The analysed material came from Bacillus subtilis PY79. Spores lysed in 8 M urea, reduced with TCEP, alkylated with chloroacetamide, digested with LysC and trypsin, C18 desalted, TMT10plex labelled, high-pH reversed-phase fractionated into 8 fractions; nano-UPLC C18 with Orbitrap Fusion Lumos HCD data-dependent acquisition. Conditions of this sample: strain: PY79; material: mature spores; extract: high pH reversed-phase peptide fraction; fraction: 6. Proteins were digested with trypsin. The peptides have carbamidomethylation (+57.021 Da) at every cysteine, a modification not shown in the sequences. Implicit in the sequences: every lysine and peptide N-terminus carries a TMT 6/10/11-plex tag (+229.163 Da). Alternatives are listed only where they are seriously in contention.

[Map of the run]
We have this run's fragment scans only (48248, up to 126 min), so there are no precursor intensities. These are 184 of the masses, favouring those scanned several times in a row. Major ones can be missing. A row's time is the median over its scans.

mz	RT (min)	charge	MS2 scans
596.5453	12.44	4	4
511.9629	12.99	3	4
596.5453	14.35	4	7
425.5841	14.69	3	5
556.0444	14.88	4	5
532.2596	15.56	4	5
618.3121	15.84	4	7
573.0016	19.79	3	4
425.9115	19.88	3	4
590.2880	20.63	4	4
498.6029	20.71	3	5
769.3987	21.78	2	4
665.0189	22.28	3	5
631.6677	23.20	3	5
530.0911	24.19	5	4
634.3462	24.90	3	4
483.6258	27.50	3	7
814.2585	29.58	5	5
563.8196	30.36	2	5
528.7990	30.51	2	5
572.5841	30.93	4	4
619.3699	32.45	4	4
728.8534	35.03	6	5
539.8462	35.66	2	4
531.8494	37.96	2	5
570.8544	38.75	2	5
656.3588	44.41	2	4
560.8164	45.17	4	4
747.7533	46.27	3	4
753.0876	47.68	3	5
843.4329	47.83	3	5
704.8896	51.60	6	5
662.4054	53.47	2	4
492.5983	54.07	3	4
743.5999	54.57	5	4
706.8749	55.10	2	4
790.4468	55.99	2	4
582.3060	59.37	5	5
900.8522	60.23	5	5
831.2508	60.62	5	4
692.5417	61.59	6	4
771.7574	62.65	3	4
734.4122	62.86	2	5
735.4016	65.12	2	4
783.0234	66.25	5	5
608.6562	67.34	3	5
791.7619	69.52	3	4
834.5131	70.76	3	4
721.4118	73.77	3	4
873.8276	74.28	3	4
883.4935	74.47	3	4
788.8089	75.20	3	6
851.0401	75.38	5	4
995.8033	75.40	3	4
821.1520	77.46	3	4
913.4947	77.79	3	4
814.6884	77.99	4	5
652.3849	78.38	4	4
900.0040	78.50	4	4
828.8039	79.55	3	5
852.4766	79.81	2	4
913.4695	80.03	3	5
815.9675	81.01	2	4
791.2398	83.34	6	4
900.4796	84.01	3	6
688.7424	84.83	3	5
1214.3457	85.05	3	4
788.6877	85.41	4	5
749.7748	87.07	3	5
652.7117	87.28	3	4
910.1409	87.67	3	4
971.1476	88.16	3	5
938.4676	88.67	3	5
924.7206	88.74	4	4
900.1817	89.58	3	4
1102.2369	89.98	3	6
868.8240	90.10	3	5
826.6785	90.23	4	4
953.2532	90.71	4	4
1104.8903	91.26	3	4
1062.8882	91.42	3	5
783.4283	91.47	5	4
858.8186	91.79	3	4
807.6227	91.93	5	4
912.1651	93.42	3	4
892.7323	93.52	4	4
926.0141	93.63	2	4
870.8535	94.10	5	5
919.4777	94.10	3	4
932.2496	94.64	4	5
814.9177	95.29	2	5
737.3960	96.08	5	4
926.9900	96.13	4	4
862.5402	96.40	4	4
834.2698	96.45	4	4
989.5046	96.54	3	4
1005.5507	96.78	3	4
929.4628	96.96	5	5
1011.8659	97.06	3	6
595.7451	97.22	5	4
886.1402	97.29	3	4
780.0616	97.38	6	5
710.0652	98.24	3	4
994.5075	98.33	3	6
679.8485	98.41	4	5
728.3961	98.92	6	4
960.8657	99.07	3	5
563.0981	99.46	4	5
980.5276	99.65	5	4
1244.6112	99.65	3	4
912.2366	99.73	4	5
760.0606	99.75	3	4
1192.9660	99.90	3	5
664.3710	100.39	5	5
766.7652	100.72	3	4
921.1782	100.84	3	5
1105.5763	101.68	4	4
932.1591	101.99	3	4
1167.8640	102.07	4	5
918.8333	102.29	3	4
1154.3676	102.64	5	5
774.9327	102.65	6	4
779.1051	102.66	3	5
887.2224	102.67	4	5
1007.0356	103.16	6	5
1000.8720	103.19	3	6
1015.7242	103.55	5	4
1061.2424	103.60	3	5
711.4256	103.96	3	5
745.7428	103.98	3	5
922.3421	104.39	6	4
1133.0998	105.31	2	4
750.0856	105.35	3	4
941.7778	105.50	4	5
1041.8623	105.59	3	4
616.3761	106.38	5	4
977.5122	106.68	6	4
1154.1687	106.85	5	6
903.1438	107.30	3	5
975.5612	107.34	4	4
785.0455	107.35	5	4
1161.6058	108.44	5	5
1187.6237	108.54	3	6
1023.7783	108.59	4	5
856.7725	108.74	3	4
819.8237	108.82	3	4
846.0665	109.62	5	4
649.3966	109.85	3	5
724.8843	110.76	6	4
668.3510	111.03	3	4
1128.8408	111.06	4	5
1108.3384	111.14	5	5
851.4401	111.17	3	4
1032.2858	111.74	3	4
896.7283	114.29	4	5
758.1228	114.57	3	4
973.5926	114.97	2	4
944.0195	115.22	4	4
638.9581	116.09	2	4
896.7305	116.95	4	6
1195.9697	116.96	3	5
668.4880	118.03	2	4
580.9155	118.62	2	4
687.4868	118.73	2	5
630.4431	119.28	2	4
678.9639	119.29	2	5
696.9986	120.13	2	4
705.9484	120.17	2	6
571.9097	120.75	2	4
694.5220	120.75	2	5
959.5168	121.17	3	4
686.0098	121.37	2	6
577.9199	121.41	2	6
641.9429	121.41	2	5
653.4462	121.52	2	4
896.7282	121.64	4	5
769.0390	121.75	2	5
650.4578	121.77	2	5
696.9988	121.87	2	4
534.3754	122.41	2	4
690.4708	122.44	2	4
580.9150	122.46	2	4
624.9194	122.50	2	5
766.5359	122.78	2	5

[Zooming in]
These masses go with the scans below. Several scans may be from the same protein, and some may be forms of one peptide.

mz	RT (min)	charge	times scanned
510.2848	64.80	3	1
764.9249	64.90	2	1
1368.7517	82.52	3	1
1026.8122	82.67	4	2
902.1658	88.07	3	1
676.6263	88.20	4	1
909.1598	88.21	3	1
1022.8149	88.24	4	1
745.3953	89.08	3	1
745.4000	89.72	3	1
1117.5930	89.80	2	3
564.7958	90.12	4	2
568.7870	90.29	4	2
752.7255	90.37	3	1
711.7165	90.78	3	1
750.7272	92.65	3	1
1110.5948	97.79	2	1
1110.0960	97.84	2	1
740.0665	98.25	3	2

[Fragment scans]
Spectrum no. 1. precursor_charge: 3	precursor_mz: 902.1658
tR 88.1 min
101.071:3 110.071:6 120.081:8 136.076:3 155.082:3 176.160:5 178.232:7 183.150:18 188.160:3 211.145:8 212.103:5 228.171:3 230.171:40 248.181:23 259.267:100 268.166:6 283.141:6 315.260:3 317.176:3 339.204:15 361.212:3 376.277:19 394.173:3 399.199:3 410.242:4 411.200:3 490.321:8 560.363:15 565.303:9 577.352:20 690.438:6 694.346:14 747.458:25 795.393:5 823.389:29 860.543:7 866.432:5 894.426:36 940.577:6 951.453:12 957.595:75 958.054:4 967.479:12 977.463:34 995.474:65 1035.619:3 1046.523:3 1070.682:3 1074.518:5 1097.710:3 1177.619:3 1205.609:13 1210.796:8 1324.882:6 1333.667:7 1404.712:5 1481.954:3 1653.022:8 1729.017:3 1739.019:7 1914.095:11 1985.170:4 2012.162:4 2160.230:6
Best hit: MGFEEATPIQAQTIPLGLSNK picked at isotope +1 - very high
Peak assignments: 376.277 y1, 490.321 y2, 577.352 y3, 690.438 y4, 747.458 y5, 860.543 y6, 957.595 y7, 1070.682 y8, 361.212 b1, 565.303 b3, 694.346 b4, 823.389 b5, 894.426 b6, 995.474 b7, 1205.609 b9, 1333.667 b10, 1404.712 b11, 940.577 y7-NH3, 977.463 b7-H2O, 1074.518 b8-H2O, 795.393 a5, 866.432 a6, 967.479 a7, 1177.619 a9, 183.150 int PI-CO, 211.145 int PI, 268.166 int PLG, 339.204 int PIQ, 410.242 int PIQA, 101.071 Q immonium, 120.081 F immonium, 230.171 whole tag

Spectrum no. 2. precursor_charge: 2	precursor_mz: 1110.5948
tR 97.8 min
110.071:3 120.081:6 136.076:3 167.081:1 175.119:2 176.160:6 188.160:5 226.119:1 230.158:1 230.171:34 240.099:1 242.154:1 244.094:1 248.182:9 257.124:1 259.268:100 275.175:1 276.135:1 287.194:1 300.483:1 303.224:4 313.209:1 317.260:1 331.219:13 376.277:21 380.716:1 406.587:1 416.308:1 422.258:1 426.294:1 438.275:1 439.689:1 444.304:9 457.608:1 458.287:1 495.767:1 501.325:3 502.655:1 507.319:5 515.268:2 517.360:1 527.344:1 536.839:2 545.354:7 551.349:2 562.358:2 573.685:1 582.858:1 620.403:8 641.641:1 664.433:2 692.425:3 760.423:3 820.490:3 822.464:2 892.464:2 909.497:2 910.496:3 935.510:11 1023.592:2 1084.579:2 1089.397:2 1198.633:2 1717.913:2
Best hit: TITFQDFNLSSDLMK picked at isotope +2 - high
Peak assignments: 376.277 y1, 507.319 y2, 620.403 y3, 822.464 y5, 909.497 y6, 331.219 b1, 444.304 b2, 545.354 b3, 692.425 b4, 935.510 b6, 892.464 y6-NH3, 426.294 b2-H2O, 527.344 b3-H2O, 303.224 a1, 416.308 a2, 517.360 a3, 120.081 F immonium, 230.171 whole tag, 910.496 y6 iso1

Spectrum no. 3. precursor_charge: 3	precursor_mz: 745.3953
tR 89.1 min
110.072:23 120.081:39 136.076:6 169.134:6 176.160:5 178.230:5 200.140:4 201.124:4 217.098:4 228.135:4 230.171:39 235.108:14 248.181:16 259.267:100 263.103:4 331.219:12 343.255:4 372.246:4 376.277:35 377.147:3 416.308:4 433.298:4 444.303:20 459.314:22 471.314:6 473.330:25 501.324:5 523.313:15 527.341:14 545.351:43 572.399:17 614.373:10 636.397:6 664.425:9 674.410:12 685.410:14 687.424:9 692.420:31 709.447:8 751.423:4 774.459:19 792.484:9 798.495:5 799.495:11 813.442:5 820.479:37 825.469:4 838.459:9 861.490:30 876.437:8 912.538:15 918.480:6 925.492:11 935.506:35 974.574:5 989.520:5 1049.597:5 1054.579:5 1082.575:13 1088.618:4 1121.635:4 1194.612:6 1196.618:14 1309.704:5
Best hit: TITFQDFNLSSDLM(+15.99)K - very high
Peak assignments: 376.277 y1, 523.313 y2, 636.397 y3, 751.423 y4, 838.459 y5, 925.492 y6, 331.219 b1, 444.303 b2, 545.351 b3, 692.420 b4, 820.479 b5, 935.506 b6, 1082.575 b7, 1196.618 b8, 1309.704 b9, 459.314 y2-CH4SO, 572.399 y3-CH4SO, 687.424 y4-CH4SO, 774.459 y5-CH4SO, 861.490 y6-CH4SO, 974.574 y7-CH4SO, 1088.618 y8-CH4SO, 527.341 b3-H2O, 674.410 b4-H2O, 918.480 b6-NH3, 416.308 a2, 664.425 a4, 792.484 a5, 1054.579 a7, 200.140 int NL-CO, 201.124 int LS, 228.135 int NL, 235.108 int DF-CO, 263.103 int DF, 377.147 int DFN, 120.081 F immonium, 230.171 whole tag

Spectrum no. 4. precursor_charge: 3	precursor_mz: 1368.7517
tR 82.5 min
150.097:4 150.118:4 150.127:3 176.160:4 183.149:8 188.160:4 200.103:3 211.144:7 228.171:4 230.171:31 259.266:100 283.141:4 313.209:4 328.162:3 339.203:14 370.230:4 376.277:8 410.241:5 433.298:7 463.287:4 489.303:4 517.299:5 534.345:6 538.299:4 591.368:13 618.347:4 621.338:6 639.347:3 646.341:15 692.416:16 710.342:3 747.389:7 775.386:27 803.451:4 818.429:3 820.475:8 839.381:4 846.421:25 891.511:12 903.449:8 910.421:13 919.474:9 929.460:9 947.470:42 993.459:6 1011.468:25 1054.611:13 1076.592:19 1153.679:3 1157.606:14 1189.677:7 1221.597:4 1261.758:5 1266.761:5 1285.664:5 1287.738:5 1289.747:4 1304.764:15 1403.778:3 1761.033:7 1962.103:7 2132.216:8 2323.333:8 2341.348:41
Best hit: M(+15.99)GFEEATPIQAQTIPLGLSNKDVIGQAQTGTGK - very high
Peak assignments: 376.277 y1, 433.298 y2, 534.345 y3, 591.368 y4, 692.416 y5, 820.475 y6, 891.511 y7, 1076.592 y9, 1189.677 y10, 1403.778 y12, 1761.033 y13, 1962.103 y15, 2132.216 y17, 710.342 b4, 839.381 b5, 910.421 b6, 1011.468 b7, 1221.597 b9, 803.451 y6-NH3, 370.230 b2-CH4SO, 517.299 b3-CH4SO, 646.341 b4-CH4SO, 775.386 b5-CH4SO, 846.421 b6-CH4SO, 947.470 b7-CH4SO, 993.459 b7-H2O, 1157.606 b9-CH4SO, 1285.664 b10-CH4SO, 328.162 int QAQ, 339.203 int PIQ, 410.241 int PIQA, 538.299 int PIQAQ, 639.347 int PIQAQT, 230.171 whole tag

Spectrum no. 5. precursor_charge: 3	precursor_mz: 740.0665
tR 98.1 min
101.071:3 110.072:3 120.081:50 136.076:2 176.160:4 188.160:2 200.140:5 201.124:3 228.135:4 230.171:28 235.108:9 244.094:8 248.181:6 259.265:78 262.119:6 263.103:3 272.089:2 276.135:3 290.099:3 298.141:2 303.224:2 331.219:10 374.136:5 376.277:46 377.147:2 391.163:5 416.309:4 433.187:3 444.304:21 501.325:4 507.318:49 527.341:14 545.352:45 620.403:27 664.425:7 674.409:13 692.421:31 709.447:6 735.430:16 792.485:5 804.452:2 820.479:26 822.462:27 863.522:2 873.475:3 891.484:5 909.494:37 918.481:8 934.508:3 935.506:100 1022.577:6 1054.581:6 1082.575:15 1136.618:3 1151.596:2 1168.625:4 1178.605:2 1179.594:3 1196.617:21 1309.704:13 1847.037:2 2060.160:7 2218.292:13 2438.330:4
Relative to scan 3, this peptide measures about 15.99 Da lighter. The peaks in common include scan 3's b3, b4, b5, b6, b7, b8, b9 and y1. Shifted by that mass: scan 3's y2 to 507.318, y3 to 620.403, y4 to 735.430, y5 to 822.462, y6 to 909.494.
Best hit: TITFQDFNLSSDLMK - very high
Peak assignments: 376.277 y1, 507.318 y2, 620.403 y3, 735.430 y4, 822.462 y5, 909.494 y6, 1022.577 y7, 1136.618 y8, 331.219 b1, 444.304 b2, 545.352 b3, 692.421 b4, 820.479 b5, 935.506 b6, 1082.575 b7, 1196.617 b8, 1309.704 b9, 804.452 y5-H2O, 891.484 y6-H2O, 527.341 b3-H2O, 674.409 b4-H2O, 918.481 b6-NH3, 1178.605 b8-H2O, 1179.594 b8-NH3, 303.224 a1, 416.309 a2, 664.425 a4, 792.485 a5, 1054.581 a7, 1168.625 a8, 200.140 int NL-CO, 201.124 int LS, 228.135 int NL, 235.108 int DF-CO, 244.094 int QD, 262.119 int FN, 263.103 int DF, 272.089 int SSD-H2O, 276.135 int FQ, 290.099 int SSD, 377.147 int DFN, 391.163 int FQD, 101.071 Q immonium, 120.081 F immonium, 230.171 whole tag

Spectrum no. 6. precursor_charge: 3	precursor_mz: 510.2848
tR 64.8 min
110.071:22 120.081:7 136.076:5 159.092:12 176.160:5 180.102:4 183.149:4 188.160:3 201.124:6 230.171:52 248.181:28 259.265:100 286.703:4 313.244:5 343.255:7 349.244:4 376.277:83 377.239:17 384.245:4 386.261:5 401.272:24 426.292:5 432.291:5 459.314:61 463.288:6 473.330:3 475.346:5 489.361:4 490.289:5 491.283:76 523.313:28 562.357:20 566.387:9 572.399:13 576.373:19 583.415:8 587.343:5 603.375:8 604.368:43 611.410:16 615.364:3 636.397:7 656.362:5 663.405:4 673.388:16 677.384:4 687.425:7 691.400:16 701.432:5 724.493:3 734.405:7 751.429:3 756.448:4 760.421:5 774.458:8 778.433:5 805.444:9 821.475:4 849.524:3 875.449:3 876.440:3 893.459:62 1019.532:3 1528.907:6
Compared with scan 3, the neutral mass is about 705.33 Da lighter. The peaks in common include scan 3's y1, y2, y3 and y4. Moved by the same mass: scan 3's b7 to 377.239 (b1 here), b8 to 491.283 (b2 here), b9 to 604.368 (b3 here).
Best hit: FNLSSDLM(+15.99)K - very high
Peak assignments: 376.277 y1, 523.313 y2, 636.397 y3, 751.429 y4, 377.239 b1, 491.283 b2, 604.368 b3, 691.400 b4, 778.433 b5, 893.459 b6, 459.314 y2-CH4SO, 572.399 y3-CH4SO, 687.425 y4-CH4SO, 734.405 y4-NH3, 774.458 y5-CH4SO, 587.343 b3-NH3, 673.388 b4-H2O, 760.421 b5-H2O, 875.449 b6-H2O, 876.440 b6-NH3, 349.244 a1, 463.288 a2, 576.373 a3, 663.405 a4, 201.124 int LS, 120.081 F immonium, 230.171 whole tag

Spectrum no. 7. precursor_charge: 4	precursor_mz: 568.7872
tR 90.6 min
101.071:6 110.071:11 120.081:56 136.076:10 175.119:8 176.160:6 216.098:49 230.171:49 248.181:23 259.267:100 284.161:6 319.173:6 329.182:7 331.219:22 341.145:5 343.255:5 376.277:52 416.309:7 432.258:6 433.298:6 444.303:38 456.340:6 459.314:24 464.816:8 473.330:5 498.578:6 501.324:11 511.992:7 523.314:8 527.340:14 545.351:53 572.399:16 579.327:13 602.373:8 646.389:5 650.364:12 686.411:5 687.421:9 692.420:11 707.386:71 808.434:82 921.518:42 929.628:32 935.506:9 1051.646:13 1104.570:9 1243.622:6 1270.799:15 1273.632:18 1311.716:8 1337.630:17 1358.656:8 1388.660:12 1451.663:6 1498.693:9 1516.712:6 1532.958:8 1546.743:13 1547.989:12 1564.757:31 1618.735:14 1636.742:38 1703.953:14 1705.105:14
Relative to scan 3, the neutral mass is about 37.96 Da heavier. Recurring here: that scan's b1, b2, b3, b4, b6, y1 and y2.
Best hit: TITFQDFNLSSDLM(+15.99)K and a calcium ion in place of two protons (+37.947 Da), position not fixed by the fragments - high
Peak assignments: 376.277 y1, 523.314 y2, 1337.630 y9, 331.219 b1, 444.303 b2, 545.351 b3, 692.420 b4, 935.506 b6, 1636.742 b12, 459.314 y2-CH4SO, 572.399 y3-CH4SO, 1273.632 y9-CH4SO, 1388.660 y10-CH4SO, 1516.712 y11-CH4SO, 527.340 b3-H2O, 1618.735 b12-H2O, 416.309 a2, 101.071 Q immonium, 120.081 F immonium, 230.171 whole tag

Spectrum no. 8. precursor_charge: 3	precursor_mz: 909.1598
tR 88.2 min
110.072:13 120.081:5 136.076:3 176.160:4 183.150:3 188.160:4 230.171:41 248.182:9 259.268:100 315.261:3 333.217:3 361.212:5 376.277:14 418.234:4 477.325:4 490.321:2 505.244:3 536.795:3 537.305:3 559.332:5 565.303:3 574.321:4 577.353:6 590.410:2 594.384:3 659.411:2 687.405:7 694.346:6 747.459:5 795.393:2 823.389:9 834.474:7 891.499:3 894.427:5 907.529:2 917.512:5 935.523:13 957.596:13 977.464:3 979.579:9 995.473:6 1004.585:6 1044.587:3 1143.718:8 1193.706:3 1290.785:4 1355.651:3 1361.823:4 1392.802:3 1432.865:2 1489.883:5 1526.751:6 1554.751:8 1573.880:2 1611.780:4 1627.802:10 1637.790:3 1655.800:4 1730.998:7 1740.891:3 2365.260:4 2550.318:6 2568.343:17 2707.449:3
Best hit: no reliable match

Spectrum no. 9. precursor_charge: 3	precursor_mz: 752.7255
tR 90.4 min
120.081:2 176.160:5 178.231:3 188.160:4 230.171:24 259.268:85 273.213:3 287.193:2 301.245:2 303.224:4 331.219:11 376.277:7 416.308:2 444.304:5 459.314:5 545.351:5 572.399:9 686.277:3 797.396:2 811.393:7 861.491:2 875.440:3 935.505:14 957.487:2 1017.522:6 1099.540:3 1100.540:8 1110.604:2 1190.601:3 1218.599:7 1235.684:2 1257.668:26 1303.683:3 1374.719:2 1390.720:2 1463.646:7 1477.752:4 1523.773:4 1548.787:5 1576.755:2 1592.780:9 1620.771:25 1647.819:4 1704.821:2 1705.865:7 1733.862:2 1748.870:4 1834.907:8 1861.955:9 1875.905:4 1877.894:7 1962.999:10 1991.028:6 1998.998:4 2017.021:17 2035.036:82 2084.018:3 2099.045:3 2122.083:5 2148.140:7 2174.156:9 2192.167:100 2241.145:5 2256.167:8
Best hit: TITFQDFNLSSDLM(+15.99)K, carrying a sodium ion in place of a proton (+21.982 Da) at an undetermined site - low
Peak assignments: 376.277 y1, 331.219 b1, 444.304 b2, 545.351 b3, 957.487 b6, 1218.599 b8, 1620.771 b12, 1733.862 b13, 459.314 y2-CH4SO, 572.399 y3-CH4SO, 861.491 y6-CH4SO, 1235.684 y9-CH4SO, 1647.819 y12-CH4SO, 1748.870 y13-CH4SO, 1861.955 y14-CH4SO, 303.224 a1, 416.308 a2, 1190.601 a8, 1592.780 a12, 1705.865 a13, 2256.167 parent, 120.081 F immonium, 230.171 whole tag

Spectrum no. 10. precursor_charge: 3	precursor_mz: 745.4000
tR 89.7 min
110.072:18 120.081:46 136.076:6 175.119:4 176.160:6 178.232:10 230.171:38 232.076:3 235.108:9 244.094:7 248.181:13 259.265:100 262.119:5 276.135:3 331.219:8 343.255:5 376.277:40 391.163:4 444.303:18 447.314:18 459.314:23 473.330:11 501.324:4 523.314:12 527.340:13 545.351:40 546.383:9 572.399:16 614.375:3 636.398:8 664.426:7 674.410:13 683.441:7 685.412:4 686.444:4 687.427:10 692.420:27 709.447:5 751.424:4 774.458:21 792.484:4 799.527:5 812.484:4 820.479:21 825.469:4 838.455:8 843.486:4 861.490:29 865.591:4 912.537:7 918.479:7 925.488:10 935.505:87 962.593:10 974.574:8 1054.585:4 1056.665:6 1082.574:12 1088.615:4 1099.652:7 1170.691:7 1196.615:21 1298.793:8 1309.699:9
The same precursor as scan 3. The peaks in common include scan 3's b8, b9, y1, y2, y3, y4, y5 and y6.
Best hit: TITFQDFNLSSDLM(+15.99)K - very high
Peak assignments: 376.277 y1, 523.314 y2, 636.398 y3, 751.424 y4, 838.455 y5, 925.488 y6, 331.219 b1, 444.303 b2, 545.351 b3, 692.420 b4, 820.479 b5, 935.505 b6, 1082.574 b7, 1196.615 b8, 1309.699 b9, 459.314 y2-CH4SO, 572.399 y3-CH4SO, 687.427 y4-CH4SO, 774.458 y5-CH4SO, 861.490 y6-CH4SO, 974.574 y7-CH4SO, 1088.615 y8-CH4SO, 527.340 b3-H2O, 674.410 b4-H2O, 918.479 b6-NH3, 664.426 a4, 792.484 a5, 1054.585 a7, 244.094 int QD, 262.119 int FN, 276.135 int FQ, 391.163 int FQD, 120.081 F immonium, 230.171 whole tag

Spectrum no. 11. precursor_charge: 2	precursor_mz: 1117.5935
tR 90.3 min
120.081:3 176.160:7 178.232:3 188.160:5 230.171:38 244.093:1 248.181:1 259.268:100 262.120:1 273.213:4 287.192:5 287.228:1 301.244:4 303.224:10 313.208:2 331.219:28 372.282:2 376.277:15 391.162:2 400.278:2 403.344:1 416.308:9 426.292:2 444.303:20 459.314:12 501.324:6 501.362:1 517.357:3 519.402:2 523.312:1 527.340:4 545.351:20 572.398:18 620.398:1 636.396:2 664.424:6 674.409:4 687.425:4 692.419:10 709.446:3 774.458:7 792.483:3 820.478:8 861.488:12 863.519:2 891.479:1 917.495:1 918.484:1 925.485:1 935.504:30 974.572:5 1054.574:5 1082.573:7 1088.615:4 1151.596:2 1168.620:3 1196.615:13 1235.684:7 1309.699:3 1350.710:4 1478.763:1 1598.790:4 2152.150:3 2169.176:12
Same neutral mass as scan 10, in a different charge state. Recurring here: that scan's b6, b7, b8, b9, y1, y2, y3 and y6.
Best hit: TITFQDFNLSSDLM(+15.99)K - very high
Peak assignments: 376.277 y1, 523.312 y2, 636.396 y3, 925.485 y6, 331.219 b1, 444.303 b2, 545.351 b3, 692.419 b4, 820.478 b5, 935.504 b6, 1082.573 b7, 1196.615 b8, 1309.699 b9, 1598.790 b12, 459.314 y2-CH4SO, 572.398 y3-CH4SO, 687.425 y4-CH4SO, 774.458 y5-CH4SO, 861.488 y6-CH4SO, 974.572 y7-CH4SO, 1088.615 y8-CH4SO, 1235.684 y9-CH4SO, 1350.710 y10-CH4SO, 1478.763 y11-CH4SO, 426.292 b2-H2O, 527.340 b3-H2O, 674.409 b4-H2O, 917.495 b6-H2O, 918.484 b6-NH3, 303.224 a1, 416.308 a2, 517.357 a3, 664.424 a4, 792.483 a5, 1054.574 a7, 1168.620 a8, 391.162 int FQD, 120.081 F immonium, 230.171 whole tag

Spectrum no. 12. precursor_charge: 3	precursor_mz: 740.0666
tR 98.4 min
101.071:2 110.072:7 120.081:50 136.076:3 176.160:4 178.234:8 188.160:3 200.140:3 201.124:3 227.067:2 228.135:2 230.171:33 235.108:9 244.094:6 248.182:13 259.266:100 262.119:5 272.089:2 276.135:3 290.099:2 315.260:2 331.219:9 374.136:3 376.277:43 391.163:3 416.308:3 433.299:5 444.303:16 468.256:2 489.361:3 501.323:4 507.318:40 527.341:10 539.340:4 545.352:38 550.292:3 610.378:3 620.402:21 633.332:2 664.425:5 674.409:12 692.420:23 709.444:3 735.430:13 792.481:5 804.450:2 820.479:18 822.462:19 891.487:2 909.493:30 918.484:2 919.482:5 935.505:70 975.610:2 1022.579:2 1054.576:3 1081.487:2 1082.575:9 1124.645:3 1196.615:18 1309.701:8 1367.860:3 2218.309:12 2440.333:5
The same precursor as scan 5 and at about the same time. The peaks in common include scan 5's b9, y1, y2, y3, y4, y5, y6 and y7.
Best hit: TITFQDFNLSSDLMK - very high
Peak assignments: 376.277 y1, 507.318 y2, 620.402 y3, 735.430 y4, 822.462 y5, 909.493 y6, 1022.579 y7, 331.219 b1, 444.303 b2, 545.352 b3, 692.420 b4, 820.479 b5, 935.505 b6, 1082.575 b7, 1196.615 b8, 1309.701 b9, 804.450 y5-H2O, 891.487 y6-H2O, 527.341 b3-H2O, 674.409 b4-H2O, 918.484 b6-NH3, 416.308 a2, 664.425 a4, 792.481 a5, 1054.576 a7, 200.140 int NL-CO, 201.124 int LS, 228.135 int NL, 244.094 int QD, 262.119 int FN, 272.089 int SSD-H2O, 276.135 int FQ, 290.099 int SSD, 391.163 int FQD, 101.071 Q immonium, 120.081 F immonium, 230.171 whole tag

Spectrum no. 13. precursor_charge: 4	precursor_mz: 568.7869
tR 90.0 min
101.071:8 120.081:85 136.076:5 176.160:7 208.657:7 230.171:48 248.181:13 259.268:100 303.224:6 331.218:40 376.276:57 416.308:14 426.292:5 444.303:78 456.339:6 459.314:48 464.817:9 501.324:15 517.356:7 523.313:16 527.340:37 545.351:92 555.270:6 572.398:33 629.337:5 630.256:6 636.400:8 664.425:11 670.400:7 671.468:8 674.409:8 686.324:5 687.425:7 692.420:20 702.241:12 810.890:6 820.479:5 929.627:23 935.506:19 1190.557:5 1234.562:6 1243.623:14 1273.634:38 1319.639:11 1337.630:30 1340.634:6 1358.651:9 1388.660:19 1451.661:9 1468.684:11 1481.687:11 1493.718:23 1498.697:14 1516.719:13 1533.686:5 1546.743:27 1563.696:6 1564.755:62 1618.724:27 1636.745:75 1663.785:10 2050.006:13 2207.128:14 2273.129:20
Same precursor as scan 7. Recurring here: scan 7's b2, b3, b4, b6, b12, y1, y2 and y9.
Best hit: TITFQDFNLSSDLM(+15.99)K + a calcium ion in place of two protons (+37.947 Da) (site open) - high
Peak assignments: 376.276 y1, 523.313 y2, 636.400 y3, 1190.557 y8, 1337.630 y9, 331.218 b1, 444.303 b2, 545.351 b3, 692.420 b4, 820.479 b5, 935.506 b6, 1636.745 b12, 459.314 y2-CH4SO, 572.398 y3-CH4SO, 1273.634 y9-CH4SO, 1388.660 y10-CH4SO, 1516.719 y11-CH4SO, 1563.696 y11-NH3, 1663.785 y12-CH4SO, 426.292 b2-H2O, 527.340 b3-H2O, 674.409 b4-H2O, 1618.724 b12-H2O, 303.224 a1, 416.308 a2, 517.356 a3, 664.425 a4, 101.071 Q immonium, 120.081 F immonium, 230.171 whole tag

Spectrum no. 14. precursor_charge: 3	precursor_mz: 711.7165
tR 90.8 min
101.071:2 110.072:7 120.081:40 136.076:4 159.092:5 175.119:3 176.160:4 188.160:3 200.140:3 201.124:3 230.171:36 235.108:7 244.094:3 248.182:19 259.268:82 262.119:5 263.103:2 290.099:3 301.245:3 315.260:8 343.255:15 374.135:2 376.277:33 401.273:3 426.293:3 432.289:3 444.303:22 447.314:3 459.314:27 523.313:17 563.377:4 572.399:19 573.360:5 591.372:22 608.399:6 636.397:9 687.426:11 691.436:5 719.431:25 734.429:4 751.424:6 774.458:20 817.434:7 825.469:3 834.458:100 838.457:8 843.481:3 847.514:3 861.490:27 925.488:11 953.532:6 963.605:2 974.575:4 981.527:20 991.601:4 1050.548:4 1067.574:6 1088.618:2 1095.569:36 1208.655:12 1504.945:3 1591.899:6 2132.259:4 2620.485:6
Relative to scan 3, the neutral mass is about 101.04 Da lighter. The peaks in common include scan 3's y1, y2, y3, y4, y5 and y6. Shifted by that mass: that scan's b3 to 444.303 (b2 here), b4 to 591.372 (b3 here), b5 to 719.431 (b4 here), b6 to 834.458 (b5 here), b7 to 981.527 (b6 here).
Best hit: ITFQDFNLSSDLM(+15.99)K - very high
Peak assignments: 376.277 y1, 523.313 y2, 636.397 y3, 751.424 y4, 838.457 y5, 925.488 y6, 343.255 b1, 444.303 b2, 591.372 b3, 719.431 b4, 834.458 b5, 981.527 b6, 1095.569 b7, 1208.655 b8, 459.314 y2-CH4SO, 572.399 y3-CH4SO, 687.426 y4-CH4SO, 774.458 y5-CH4SO, 861.490 y6-CH4SO, 974.575 y7-CH4SO, 1088.618 y8-CH4SO, 426.293 b2-H2O, 573.360 b3-H2O, 817.434 b5-NH3, 315.260 a1, 563.377 a3, 691.436 a4, 953.532 a6, 1067.574 a7, 201.124 int LS, 235.108 int DF-CO, 244.094 int QD, 262.119 int FN, 263.103 int DF, 290.099 int SSD, 101.071 Q immonium, 120.081 F immonium, 230.171 whole tag

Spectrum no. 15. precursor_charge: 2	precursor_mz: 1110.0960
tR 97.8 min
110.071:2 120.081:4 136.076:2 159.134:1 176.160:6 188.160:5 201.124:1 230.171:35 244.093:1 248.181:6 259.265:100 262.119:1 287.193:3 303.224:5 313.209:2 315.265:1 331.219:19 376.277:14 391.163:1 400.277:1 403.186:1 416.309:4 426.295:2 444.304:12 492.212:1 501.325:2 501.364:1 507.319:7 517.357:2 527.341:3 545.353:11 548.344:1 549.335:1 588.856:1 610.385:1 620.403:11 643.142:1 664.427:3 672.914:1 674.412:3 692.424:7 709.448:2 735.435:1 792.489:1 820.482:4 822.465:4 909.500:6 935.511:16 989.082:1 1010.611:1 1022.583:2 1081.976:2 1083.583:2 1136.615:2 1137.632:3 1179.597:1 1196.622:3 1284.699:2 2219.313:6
Best hit: TITFQDFNLSSDLMK picked at isotope +1 - very high
Peak assignments: 376.277 y1, 507.319 y2, 620.403 y3, 735.435 y4, 822.465 y5, 909.500 y6, 1022.583 y7, 1136.615 y8, 331.219 b1, 444.304 b2, 545.353 b3, 692.424 b4, 820.482 b5, 935.511 b6, 1196.622 b8, 426.295 b2-H2O, 527.341 b3-H2O, 674.412 b4-H2O, 1179.597 b8-NH3, 303.224 a1, 416.309 a2, 517.357 a3, 664.427 a4, 792.489 a5, 201.124 int LS, 244.093 int QD, 262.119 int FN, 391.163 int FQD, 403.186 int LSSD, 492.212 int TFQD, 120.081 F immonium, 230.171 whole tag

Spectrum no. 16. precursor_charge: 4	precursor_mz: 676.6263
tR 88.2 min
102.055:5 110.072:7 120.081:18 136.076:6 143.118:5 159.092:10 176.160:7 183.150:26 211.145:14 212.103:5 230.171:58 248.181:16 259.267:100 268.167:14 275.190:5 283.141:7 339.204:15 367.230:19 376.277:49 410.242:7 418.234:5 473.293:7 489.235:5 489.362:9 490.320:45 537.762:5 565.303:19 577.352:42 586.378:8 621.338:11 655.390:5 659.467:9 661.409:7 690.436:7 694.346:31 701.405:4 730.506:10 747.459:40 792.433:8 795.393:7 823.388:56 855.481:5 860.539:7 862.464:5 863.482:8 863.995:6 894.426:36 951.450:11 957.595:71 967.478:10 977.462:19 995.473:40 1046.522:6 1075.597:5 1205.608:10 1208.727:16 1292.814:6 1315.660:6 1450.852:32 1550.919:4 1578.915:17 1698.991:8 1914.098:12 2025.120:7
Best hit: MGFEEATPIQAQTIPLGLSNK - very high
Peak assignments: 376.277 y1, 490.320 y2, 577.352 y3, 690.436 y4, 747.459 y5, 860.539 y6, 957.595 y7, 418.234 b2, 565.303 b3, 694.346 b4, 823.388 b5, 894.426 b6, 995.473 b7, 1205.608 b9, 473.293 y2-NH3, 977.462 b7-H2O, 1315.660 b10-H2O, 795.393 a5, 967.478 a7, 183.150 int PI-CO, 211.145 int PI, 268.167 int PLG, 339.204 int PIQ, 410.242 int PIQA, 102.055 E immonium, 120.081 F immonium, 230.171 whole tag

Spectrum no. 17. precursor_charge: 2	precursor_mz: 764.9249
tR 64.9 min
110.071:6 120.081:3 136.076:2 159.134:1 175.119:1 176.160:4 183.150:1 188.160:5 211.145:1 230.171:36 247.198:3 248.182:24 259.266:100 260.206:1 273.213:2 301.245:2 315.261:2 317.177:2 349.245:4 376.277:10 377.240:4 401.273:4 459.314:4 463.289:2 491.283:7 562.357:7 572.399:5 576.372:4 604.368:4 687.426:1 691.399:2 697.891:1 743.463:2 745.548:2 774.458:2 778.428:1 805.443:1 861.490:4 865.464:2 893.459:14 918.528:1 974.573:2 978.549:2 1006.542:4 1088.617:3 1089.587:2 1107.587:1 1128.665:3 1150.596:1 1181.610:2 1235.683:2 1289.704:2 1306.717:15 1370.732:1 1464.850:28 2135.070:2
The same neutral mass as scan 6, in a different charge state and at about the same time. Shared peaks include that scan's b1, b2, b3, b4, b5, b6 and y1.
Best hit: FNLSSDLM(+15.99)K - very high
Peak assignments: 376.277 y1, 377.240 b1, 491.283 b2, 604.368 b3, 691.399 b4, 778.428 b5, 893.459 b6, 1006.542 b7, 459.314 y2-CH4SO, 572.399 y3-CH4SO, 687.426 y4-CH4SO, 774.458 y5-CH4SO, 861.490 y6-CH4SO, 974.573 y7-CH4SO, 1088.617 y8-CH4SO, 1089.587 b8-CH4SO, 349.245 a1, 463.289 a2, 576.372 a3, 865.464 a6, 978.549 a7, 120.081 F immonium, 230.171 whole tag

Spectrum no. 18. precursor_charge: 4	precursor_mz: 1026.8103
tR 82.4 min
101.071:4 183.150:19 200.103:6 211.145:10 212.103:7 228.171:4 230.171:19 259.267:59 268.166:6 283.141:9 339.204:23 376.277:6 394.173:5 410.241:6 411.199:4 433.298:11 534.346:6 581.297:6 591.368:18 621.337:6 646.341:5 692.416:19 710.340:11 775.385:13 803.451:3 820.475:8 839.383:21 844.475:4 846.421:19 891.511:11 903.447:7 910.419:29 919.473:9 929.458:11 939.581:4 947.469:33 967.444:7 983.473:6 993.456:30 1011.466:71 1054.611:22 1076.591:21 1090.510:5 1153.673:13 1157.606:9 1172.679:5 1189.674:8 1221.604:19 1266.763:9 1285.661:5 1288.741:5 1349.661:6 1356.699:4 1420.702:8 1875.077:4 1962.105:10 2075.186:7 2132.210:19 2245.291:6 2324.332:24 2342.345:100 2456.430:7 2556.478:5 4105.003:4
Same neutral mass as scan 4, at another charge and at about the same time. Recurring here: that scan's y4, y5, y6, y7, y9, y10, y15 and y17.
Best hit: M(+15.99)GFEEATPIQAQTIPLGLSNKDVIGQAQTGTGK - very high
Peak assignments: 376.277 y1, 433.298 y2, 534.346 y3, 591.368 y4, 692.416 y5, 820.475 y6, 891.511 y7, 1076.591 y9, 1189.674 y10, 1288.741 y11, 1875.077 y14, 1962.105 y15, 2075.186 y16, 2132.210 y17, 2245.291 y18, 2342.345 y19, 2556.478 y21, 581.297 b3, 710.340 b4, 839.383 b5, 910.419 b6, 1011.466 b7, 1221.604 b9, 1349.661 b10, 1420.702 b11, 803.451 y6-NH3, 2324.332 y19-H2O, 646.341 b4-CH4SO, 775.385 b5-CH4SO, 846.421 b6-CH4SO, 947.469 b7-CH4SO, 993.456 b7-H2O, 1090.510 b8-H2O, 1157.606 b9-CH4SO, 1285.661 b10-CH4SO, 1356.699 b11-CH4SO, 983.473 a7, 183.150 int PI-CO, 200.103 int QA, 211.145 int PI, 268.166 int PLG, 339.204 int PIQ, 410.241 int PIQA, 101.071 Q immonium, 230.171 whole tag

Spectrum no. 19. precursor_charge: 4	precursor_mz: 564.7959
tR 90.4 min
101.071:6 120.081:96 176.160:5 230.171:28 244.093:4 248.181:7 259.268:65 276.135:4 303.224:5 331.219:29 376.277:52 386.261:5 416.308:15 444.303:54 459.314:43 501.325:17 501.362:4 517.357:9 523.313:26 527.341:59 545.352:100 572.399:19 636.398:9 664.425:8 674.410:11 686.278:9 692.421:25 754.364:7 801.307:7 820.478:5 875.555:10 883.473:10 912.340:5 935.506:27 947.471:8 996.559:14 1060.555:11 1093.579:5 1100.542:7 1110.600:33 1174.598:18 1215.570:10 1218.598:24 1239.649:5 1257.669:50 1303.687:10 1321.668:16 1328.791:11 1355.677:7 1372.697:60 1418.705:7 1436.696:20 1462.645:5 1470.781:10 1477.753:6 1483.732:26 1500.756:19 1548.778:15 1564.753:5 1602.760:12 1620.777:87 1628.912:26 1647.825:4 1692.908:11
Compared with scan 10, the neutral mass is about 21.98 Da heavier. The peaks in common include that scan's b2, b3, b4, b5, b6, y1, y2 and y3. Shifted by that mass: that scan's y6 to 947.471.
Best hit: TITFQDFNLSSDLM(+15.99)K with a sodium ion in place of a proton (+21.982 Da) (unlocalised) - high
Peak assignments: 376.277 y1, 523.313 y2, 636.398 y3, 947.471 y6, 1060.555 y7, 1174.598 y8, 1321.668 y9, 1436.696 y10, 1564.753 y11, 331.219 b1, 444.303 b2, 545.352 b3, 692.421 b4, 820.478 b5, 935.506 b6, 1620.777 b12, 459.314 y2-CH4SO, 572.399 y3-CH4SO, 883.473 y6-CH4SO, 996.559 y7-CH4SO, 1110.600 y8-CH4SO, 1257.669 y9-CH4SO, 1372.697 y10-CH4SO, 1500.756 y11-CH4SO, 1647.825 y12-CH4SO, 527.341 b3-H2O, 674.410 b4-H2O, 1602.760 b12-H2O, 303.224 a1, 416.308 a2, 517.357 a3, 664.425 a4, 244.093 int QD, 276.135 int FQ, 101.071 Q immonium, 120.081 F immonium, 230.171 whole tag

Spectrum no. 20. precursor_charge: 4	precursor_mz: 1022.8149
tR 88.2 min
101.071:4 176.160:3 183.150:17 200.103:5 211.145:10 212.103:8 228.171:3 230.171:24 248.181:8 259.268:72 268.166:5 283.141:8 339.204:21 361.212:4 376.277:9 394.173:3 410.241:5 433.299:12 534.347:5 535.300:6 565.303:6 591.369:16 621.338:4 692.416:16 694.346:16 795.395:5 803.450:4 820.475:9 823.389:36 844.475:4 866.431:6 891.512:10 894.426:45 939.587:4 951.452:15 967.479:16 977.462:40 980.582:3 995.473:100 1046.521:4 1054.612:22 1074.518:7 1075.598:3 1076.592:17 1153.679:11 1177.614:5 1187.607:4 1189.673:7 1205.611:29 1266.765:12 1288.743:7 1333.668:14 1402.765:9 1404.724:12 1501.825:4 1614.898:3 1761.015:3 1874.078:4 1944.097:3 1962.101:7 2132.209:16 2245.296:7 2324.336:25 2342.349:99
Relative to scan 18, this peptide measures about 15.98 Da lighter. Shared peaks include that scan's y7, y9, y10, y11, y15, y17, y18 and y19. Shifted by that mass: scan 18's b3 to 565.303, b4 to 694.346, b5 to 823.389, b6 to 894.426, b7 to 995.473.
Best hit: MGFEEATPIQAQTIPLGLSNKDVIGQAQTGTGK - very high
Peak assignments: 376.277 y1, 433.299 y2, 534.347 y3, 591.369 y4, 692.416 y5, 820.475 y6, 891.512 y7, 1076.592 y9, 1189.673 y10, 1288.743 y11, 1962.101 y15, 2132.209 y17, 2245.296 y18, 2342.349 y19, 361.212 b1, 565.303 b3, 694.346 b4, 823.389 b5, 894.426 b6, 995.473 b7, 1205.611 b9, 1333.668 b10, 803.450 y6-NH3, 1944.097 y15-H2O, 2324.336 y19-H2O, 977.462 b7-H2O, 1074.518 b8-H2O, 1187.607 b9-H2O, 795.395 a5, 866.431 a6, 967.479 a7, 1177.614 a9, 183.150 int PI-CO, 200.103 int QA, 211.145 int PI, 268.166 int PLG, 339.204 int PIQ, 410.241 int PIQA, 101.071 Q immonium, 230.171 whole tag

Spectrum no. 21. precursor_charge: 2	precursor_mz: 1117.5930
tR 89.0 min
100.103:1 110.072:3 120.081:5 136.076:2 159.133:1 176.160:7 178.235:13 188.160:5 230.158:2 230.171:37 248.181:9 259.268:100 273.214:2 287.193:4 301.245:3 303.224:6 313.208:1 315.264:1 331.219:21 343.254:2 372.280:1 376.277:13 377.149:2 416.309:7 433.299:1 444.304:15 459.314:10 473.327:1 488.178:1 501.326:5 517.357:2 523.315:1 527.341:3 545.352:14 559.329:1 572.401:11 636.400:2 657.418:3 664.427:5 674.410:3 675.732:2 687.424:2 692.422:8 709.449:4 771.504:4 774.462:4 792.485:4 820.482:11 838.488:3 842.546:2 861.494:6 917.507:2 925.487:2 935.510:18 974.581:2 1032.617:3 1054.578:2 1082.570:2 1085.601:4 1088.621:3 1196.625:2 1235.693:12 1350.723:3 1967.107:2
The same precursor as scan 11. Recurring here: scan 11's b5, b6, b7, b8, y1, y2, y3 and y6.
Best hit: TITFQDFNLSSDLM(+15.99)K - very high
Peak assignments: 376.277 y1, 523.315 y2, 636.400 y3, 925.487 y6, 331.219 b1, 444.304 b2, 545.352 b3, 692.422 b4, 820.482 b5, 935.510 b6, 1082.570 b7, 1196.625 b8, 459.314 y2-CH4SO, 572.401 y3-CH4SO, 687.424 y4-CH4SO, 774.462 y5-CH4SO, 861.494 y6-CH4SO, 974.581 y7-CH4SO, 1088.621 y8-CH4SO, 1235.693 y9-CH4SO, 1350.723 y10-CH4SO, 527.341 b3-H2O, 674.410 b4-H2O, 303.224 a1, 416.309 a2, 517.357 a3, 664.427 a4, 792.485 a5, 1054.578 a7, 1085.601 parent-CH4SO++, 377.149 int DFN, 120.081 F immonium, 230.171 whole tag

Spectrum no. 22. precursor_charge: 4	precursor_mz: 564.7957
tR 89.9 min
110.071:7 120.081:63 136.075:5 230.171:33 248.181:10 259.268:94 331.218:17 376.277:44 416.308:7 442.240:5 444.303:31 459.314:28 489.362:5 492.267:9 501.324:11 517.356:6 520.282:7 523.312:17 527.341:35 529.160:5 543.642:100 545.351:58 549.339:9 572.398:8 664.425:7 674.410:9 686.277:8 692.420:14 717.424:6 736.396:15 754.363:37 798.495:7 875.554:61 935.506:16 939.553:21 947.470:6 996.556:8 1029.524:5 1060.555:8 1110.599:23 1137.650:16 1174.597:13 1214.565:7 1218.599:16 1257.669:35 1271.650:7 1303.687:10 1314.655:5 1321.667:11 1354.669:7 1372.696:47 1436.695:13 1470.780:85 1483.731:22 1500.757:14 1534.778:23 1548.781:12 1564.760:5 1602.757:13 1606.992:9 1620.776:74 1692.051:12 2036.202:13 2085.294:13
Same precursor as scan 19. Recurring here: scan 19's y1, y2, y6, y7, y8, y9, y10 and y11.
Best hit: TITFQDFNLSSDLM(+15.99)K + a sodium ion in place of a proton (+21.982 Da) (site open) - high
Peak assignments: 376.277 y1, 523.312 y2, 947.470 y6, 1060.555 y7, 1174.597 y8, 1321.667 y9, 1436.695 y10, 1564.760 y11, 331.218 b1, 444.303 b2, 545.351 b3, 692.420 b4, 935.506 b6, 1620.776 b12, 459.314 y2-CH4SO, 572.398 y3-CH4SO, 996.556 y7-CH4SO, 1110.599 y8-CH4SO, 1257.669 y9-CH4SO, 1372.696 y10-CH4SO, 1500.757 y11-CH4SO, 527.341 b3-H2O, 674.410 b4-H2O, 1602.757 b12-H2O, 416.308 a2, 517.356 a3, 664.425 a4, 120.081 F immonium, 230.171 whole tag

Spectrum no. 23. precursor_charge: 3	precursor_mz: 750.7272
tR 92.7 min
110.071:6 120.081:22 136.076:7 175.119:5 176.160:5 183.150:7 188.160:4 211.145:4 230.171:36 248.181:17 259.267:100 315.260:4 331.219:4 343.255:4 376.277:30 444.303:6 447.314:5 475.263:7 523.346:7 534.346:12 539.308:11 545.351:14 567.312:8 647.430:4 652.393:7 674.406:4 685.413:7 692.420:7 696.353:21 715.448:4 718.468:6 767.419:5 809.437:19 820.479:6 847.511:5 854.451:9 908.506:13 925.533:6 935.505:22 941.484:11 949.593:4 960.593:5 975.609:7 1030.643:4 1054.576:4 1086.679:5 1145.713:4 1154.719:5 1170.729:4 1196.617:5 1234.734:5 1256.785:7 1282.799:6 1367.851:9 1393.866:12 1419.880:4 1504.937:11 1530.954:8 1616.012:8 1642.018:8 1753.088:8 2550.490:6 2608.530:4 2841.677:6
Relative to scan 12, this peptide measures about 31.98 Da heavier. Recurring here: that scan's b1, b2, b3, b4, b5, b6, b8 and y1. Shifted by that mass: that scan's y2 to 539.308, y3 to 652.393, y4 to 767.419, y5 to 854.451, y6 to 941.484.
Best hit: TITFQDFNLSSDLM(+31.99)K - high
Peak assignments: 376.277 y1, 539.308 y2, 652.393 y3, 767.419 y4, 854.451 y5, 941.484 y6, 1054.576 y7, 331.219 b1, 444.303 b2, 545.351 b3, 692.420 b4, 820.479 b5, 935.505 b6, 1196.617 b8, 674.406 b4-H2O, 120.081 F immonium, 230.171 whole tag

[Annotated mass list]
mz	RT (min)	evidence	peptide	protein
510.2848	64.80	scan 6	FNLSSDLM(+15.99)K	cshA
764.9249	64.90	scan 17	FNLSSDLM(+15.99)K	cshA
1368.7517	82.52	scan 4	M(+15.99)GFEEATPIQAQTIPLGLSNKDVIGQAQTGTGK	cshA
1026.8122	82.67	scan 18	M(+15.99)GFEEATPIQAQTIPLGLSNKDVIGQAQTGTGK	cshA
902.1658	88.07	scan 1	MGFEEATPIQAQTIPLGLSNK picked at isotope +1	cshA
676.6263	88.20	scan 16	MGFEEATPIQAQTIPLGLSNK	cshA
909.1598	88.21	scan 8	not assigned	-
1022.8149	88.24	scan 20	MGFEEATPIQAQTIPLGLSNKDVIGQAQTGTGK	cshA
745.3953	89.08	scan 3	TITFQDFNLSSDLM(+15.99)K	cshA
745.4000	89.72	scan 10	TITFQDFNLSSDLM(+15.99)K	cshA
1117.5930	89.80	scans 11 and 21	TITFQDFNLSSDLM(+15.99)K	cshA
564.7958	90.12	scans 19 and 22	TITFQDFNLSSDLM(+15.99)K and a sodium ion in place of a proton (+21.982 Da), position not fixed by the fragments	cshA
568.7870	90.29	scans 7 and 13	TITFQDFNLSSDLM(+15.99)K plus a calcium ion in place of two protons (+37.947 Da), site not determined	cshA
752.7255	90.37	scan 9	TITFQDFNLSSDLM(+15.99)K, carrying a sodium ion in place of a proton (+21.982 Da) at an undetermined site (only a guess)	cshA, if the peptide is right
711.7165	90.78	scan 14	ITFQDFNLSSDLM(+15.99)K	cshA
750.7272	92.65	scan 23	TITFQDFNLSSDLM(+31.99)K	cshA
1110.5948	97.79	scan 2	TITFQDFNLSSDLMK picked at isotope +2	cshA
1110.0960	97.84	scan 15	TITFQDFNLSSDLMK picked at isotope +1	cshA
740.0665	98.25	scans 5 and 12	TITFQDFNLSSDLMK	cshA

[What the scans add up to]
- Scans 1, 2, 3, 4, 5, 6, 7, 10, 11, 12, 13, 14, 15, 16, 17, 18, 19, 20, 21, 22 and 23: 5 peptides of DEAD-box ATP-dependent RNA helicase CshA (cshA, P96614). These scans cover residues 2-16 and 21-53 of its 494 residues. Scan 9 may belong here too.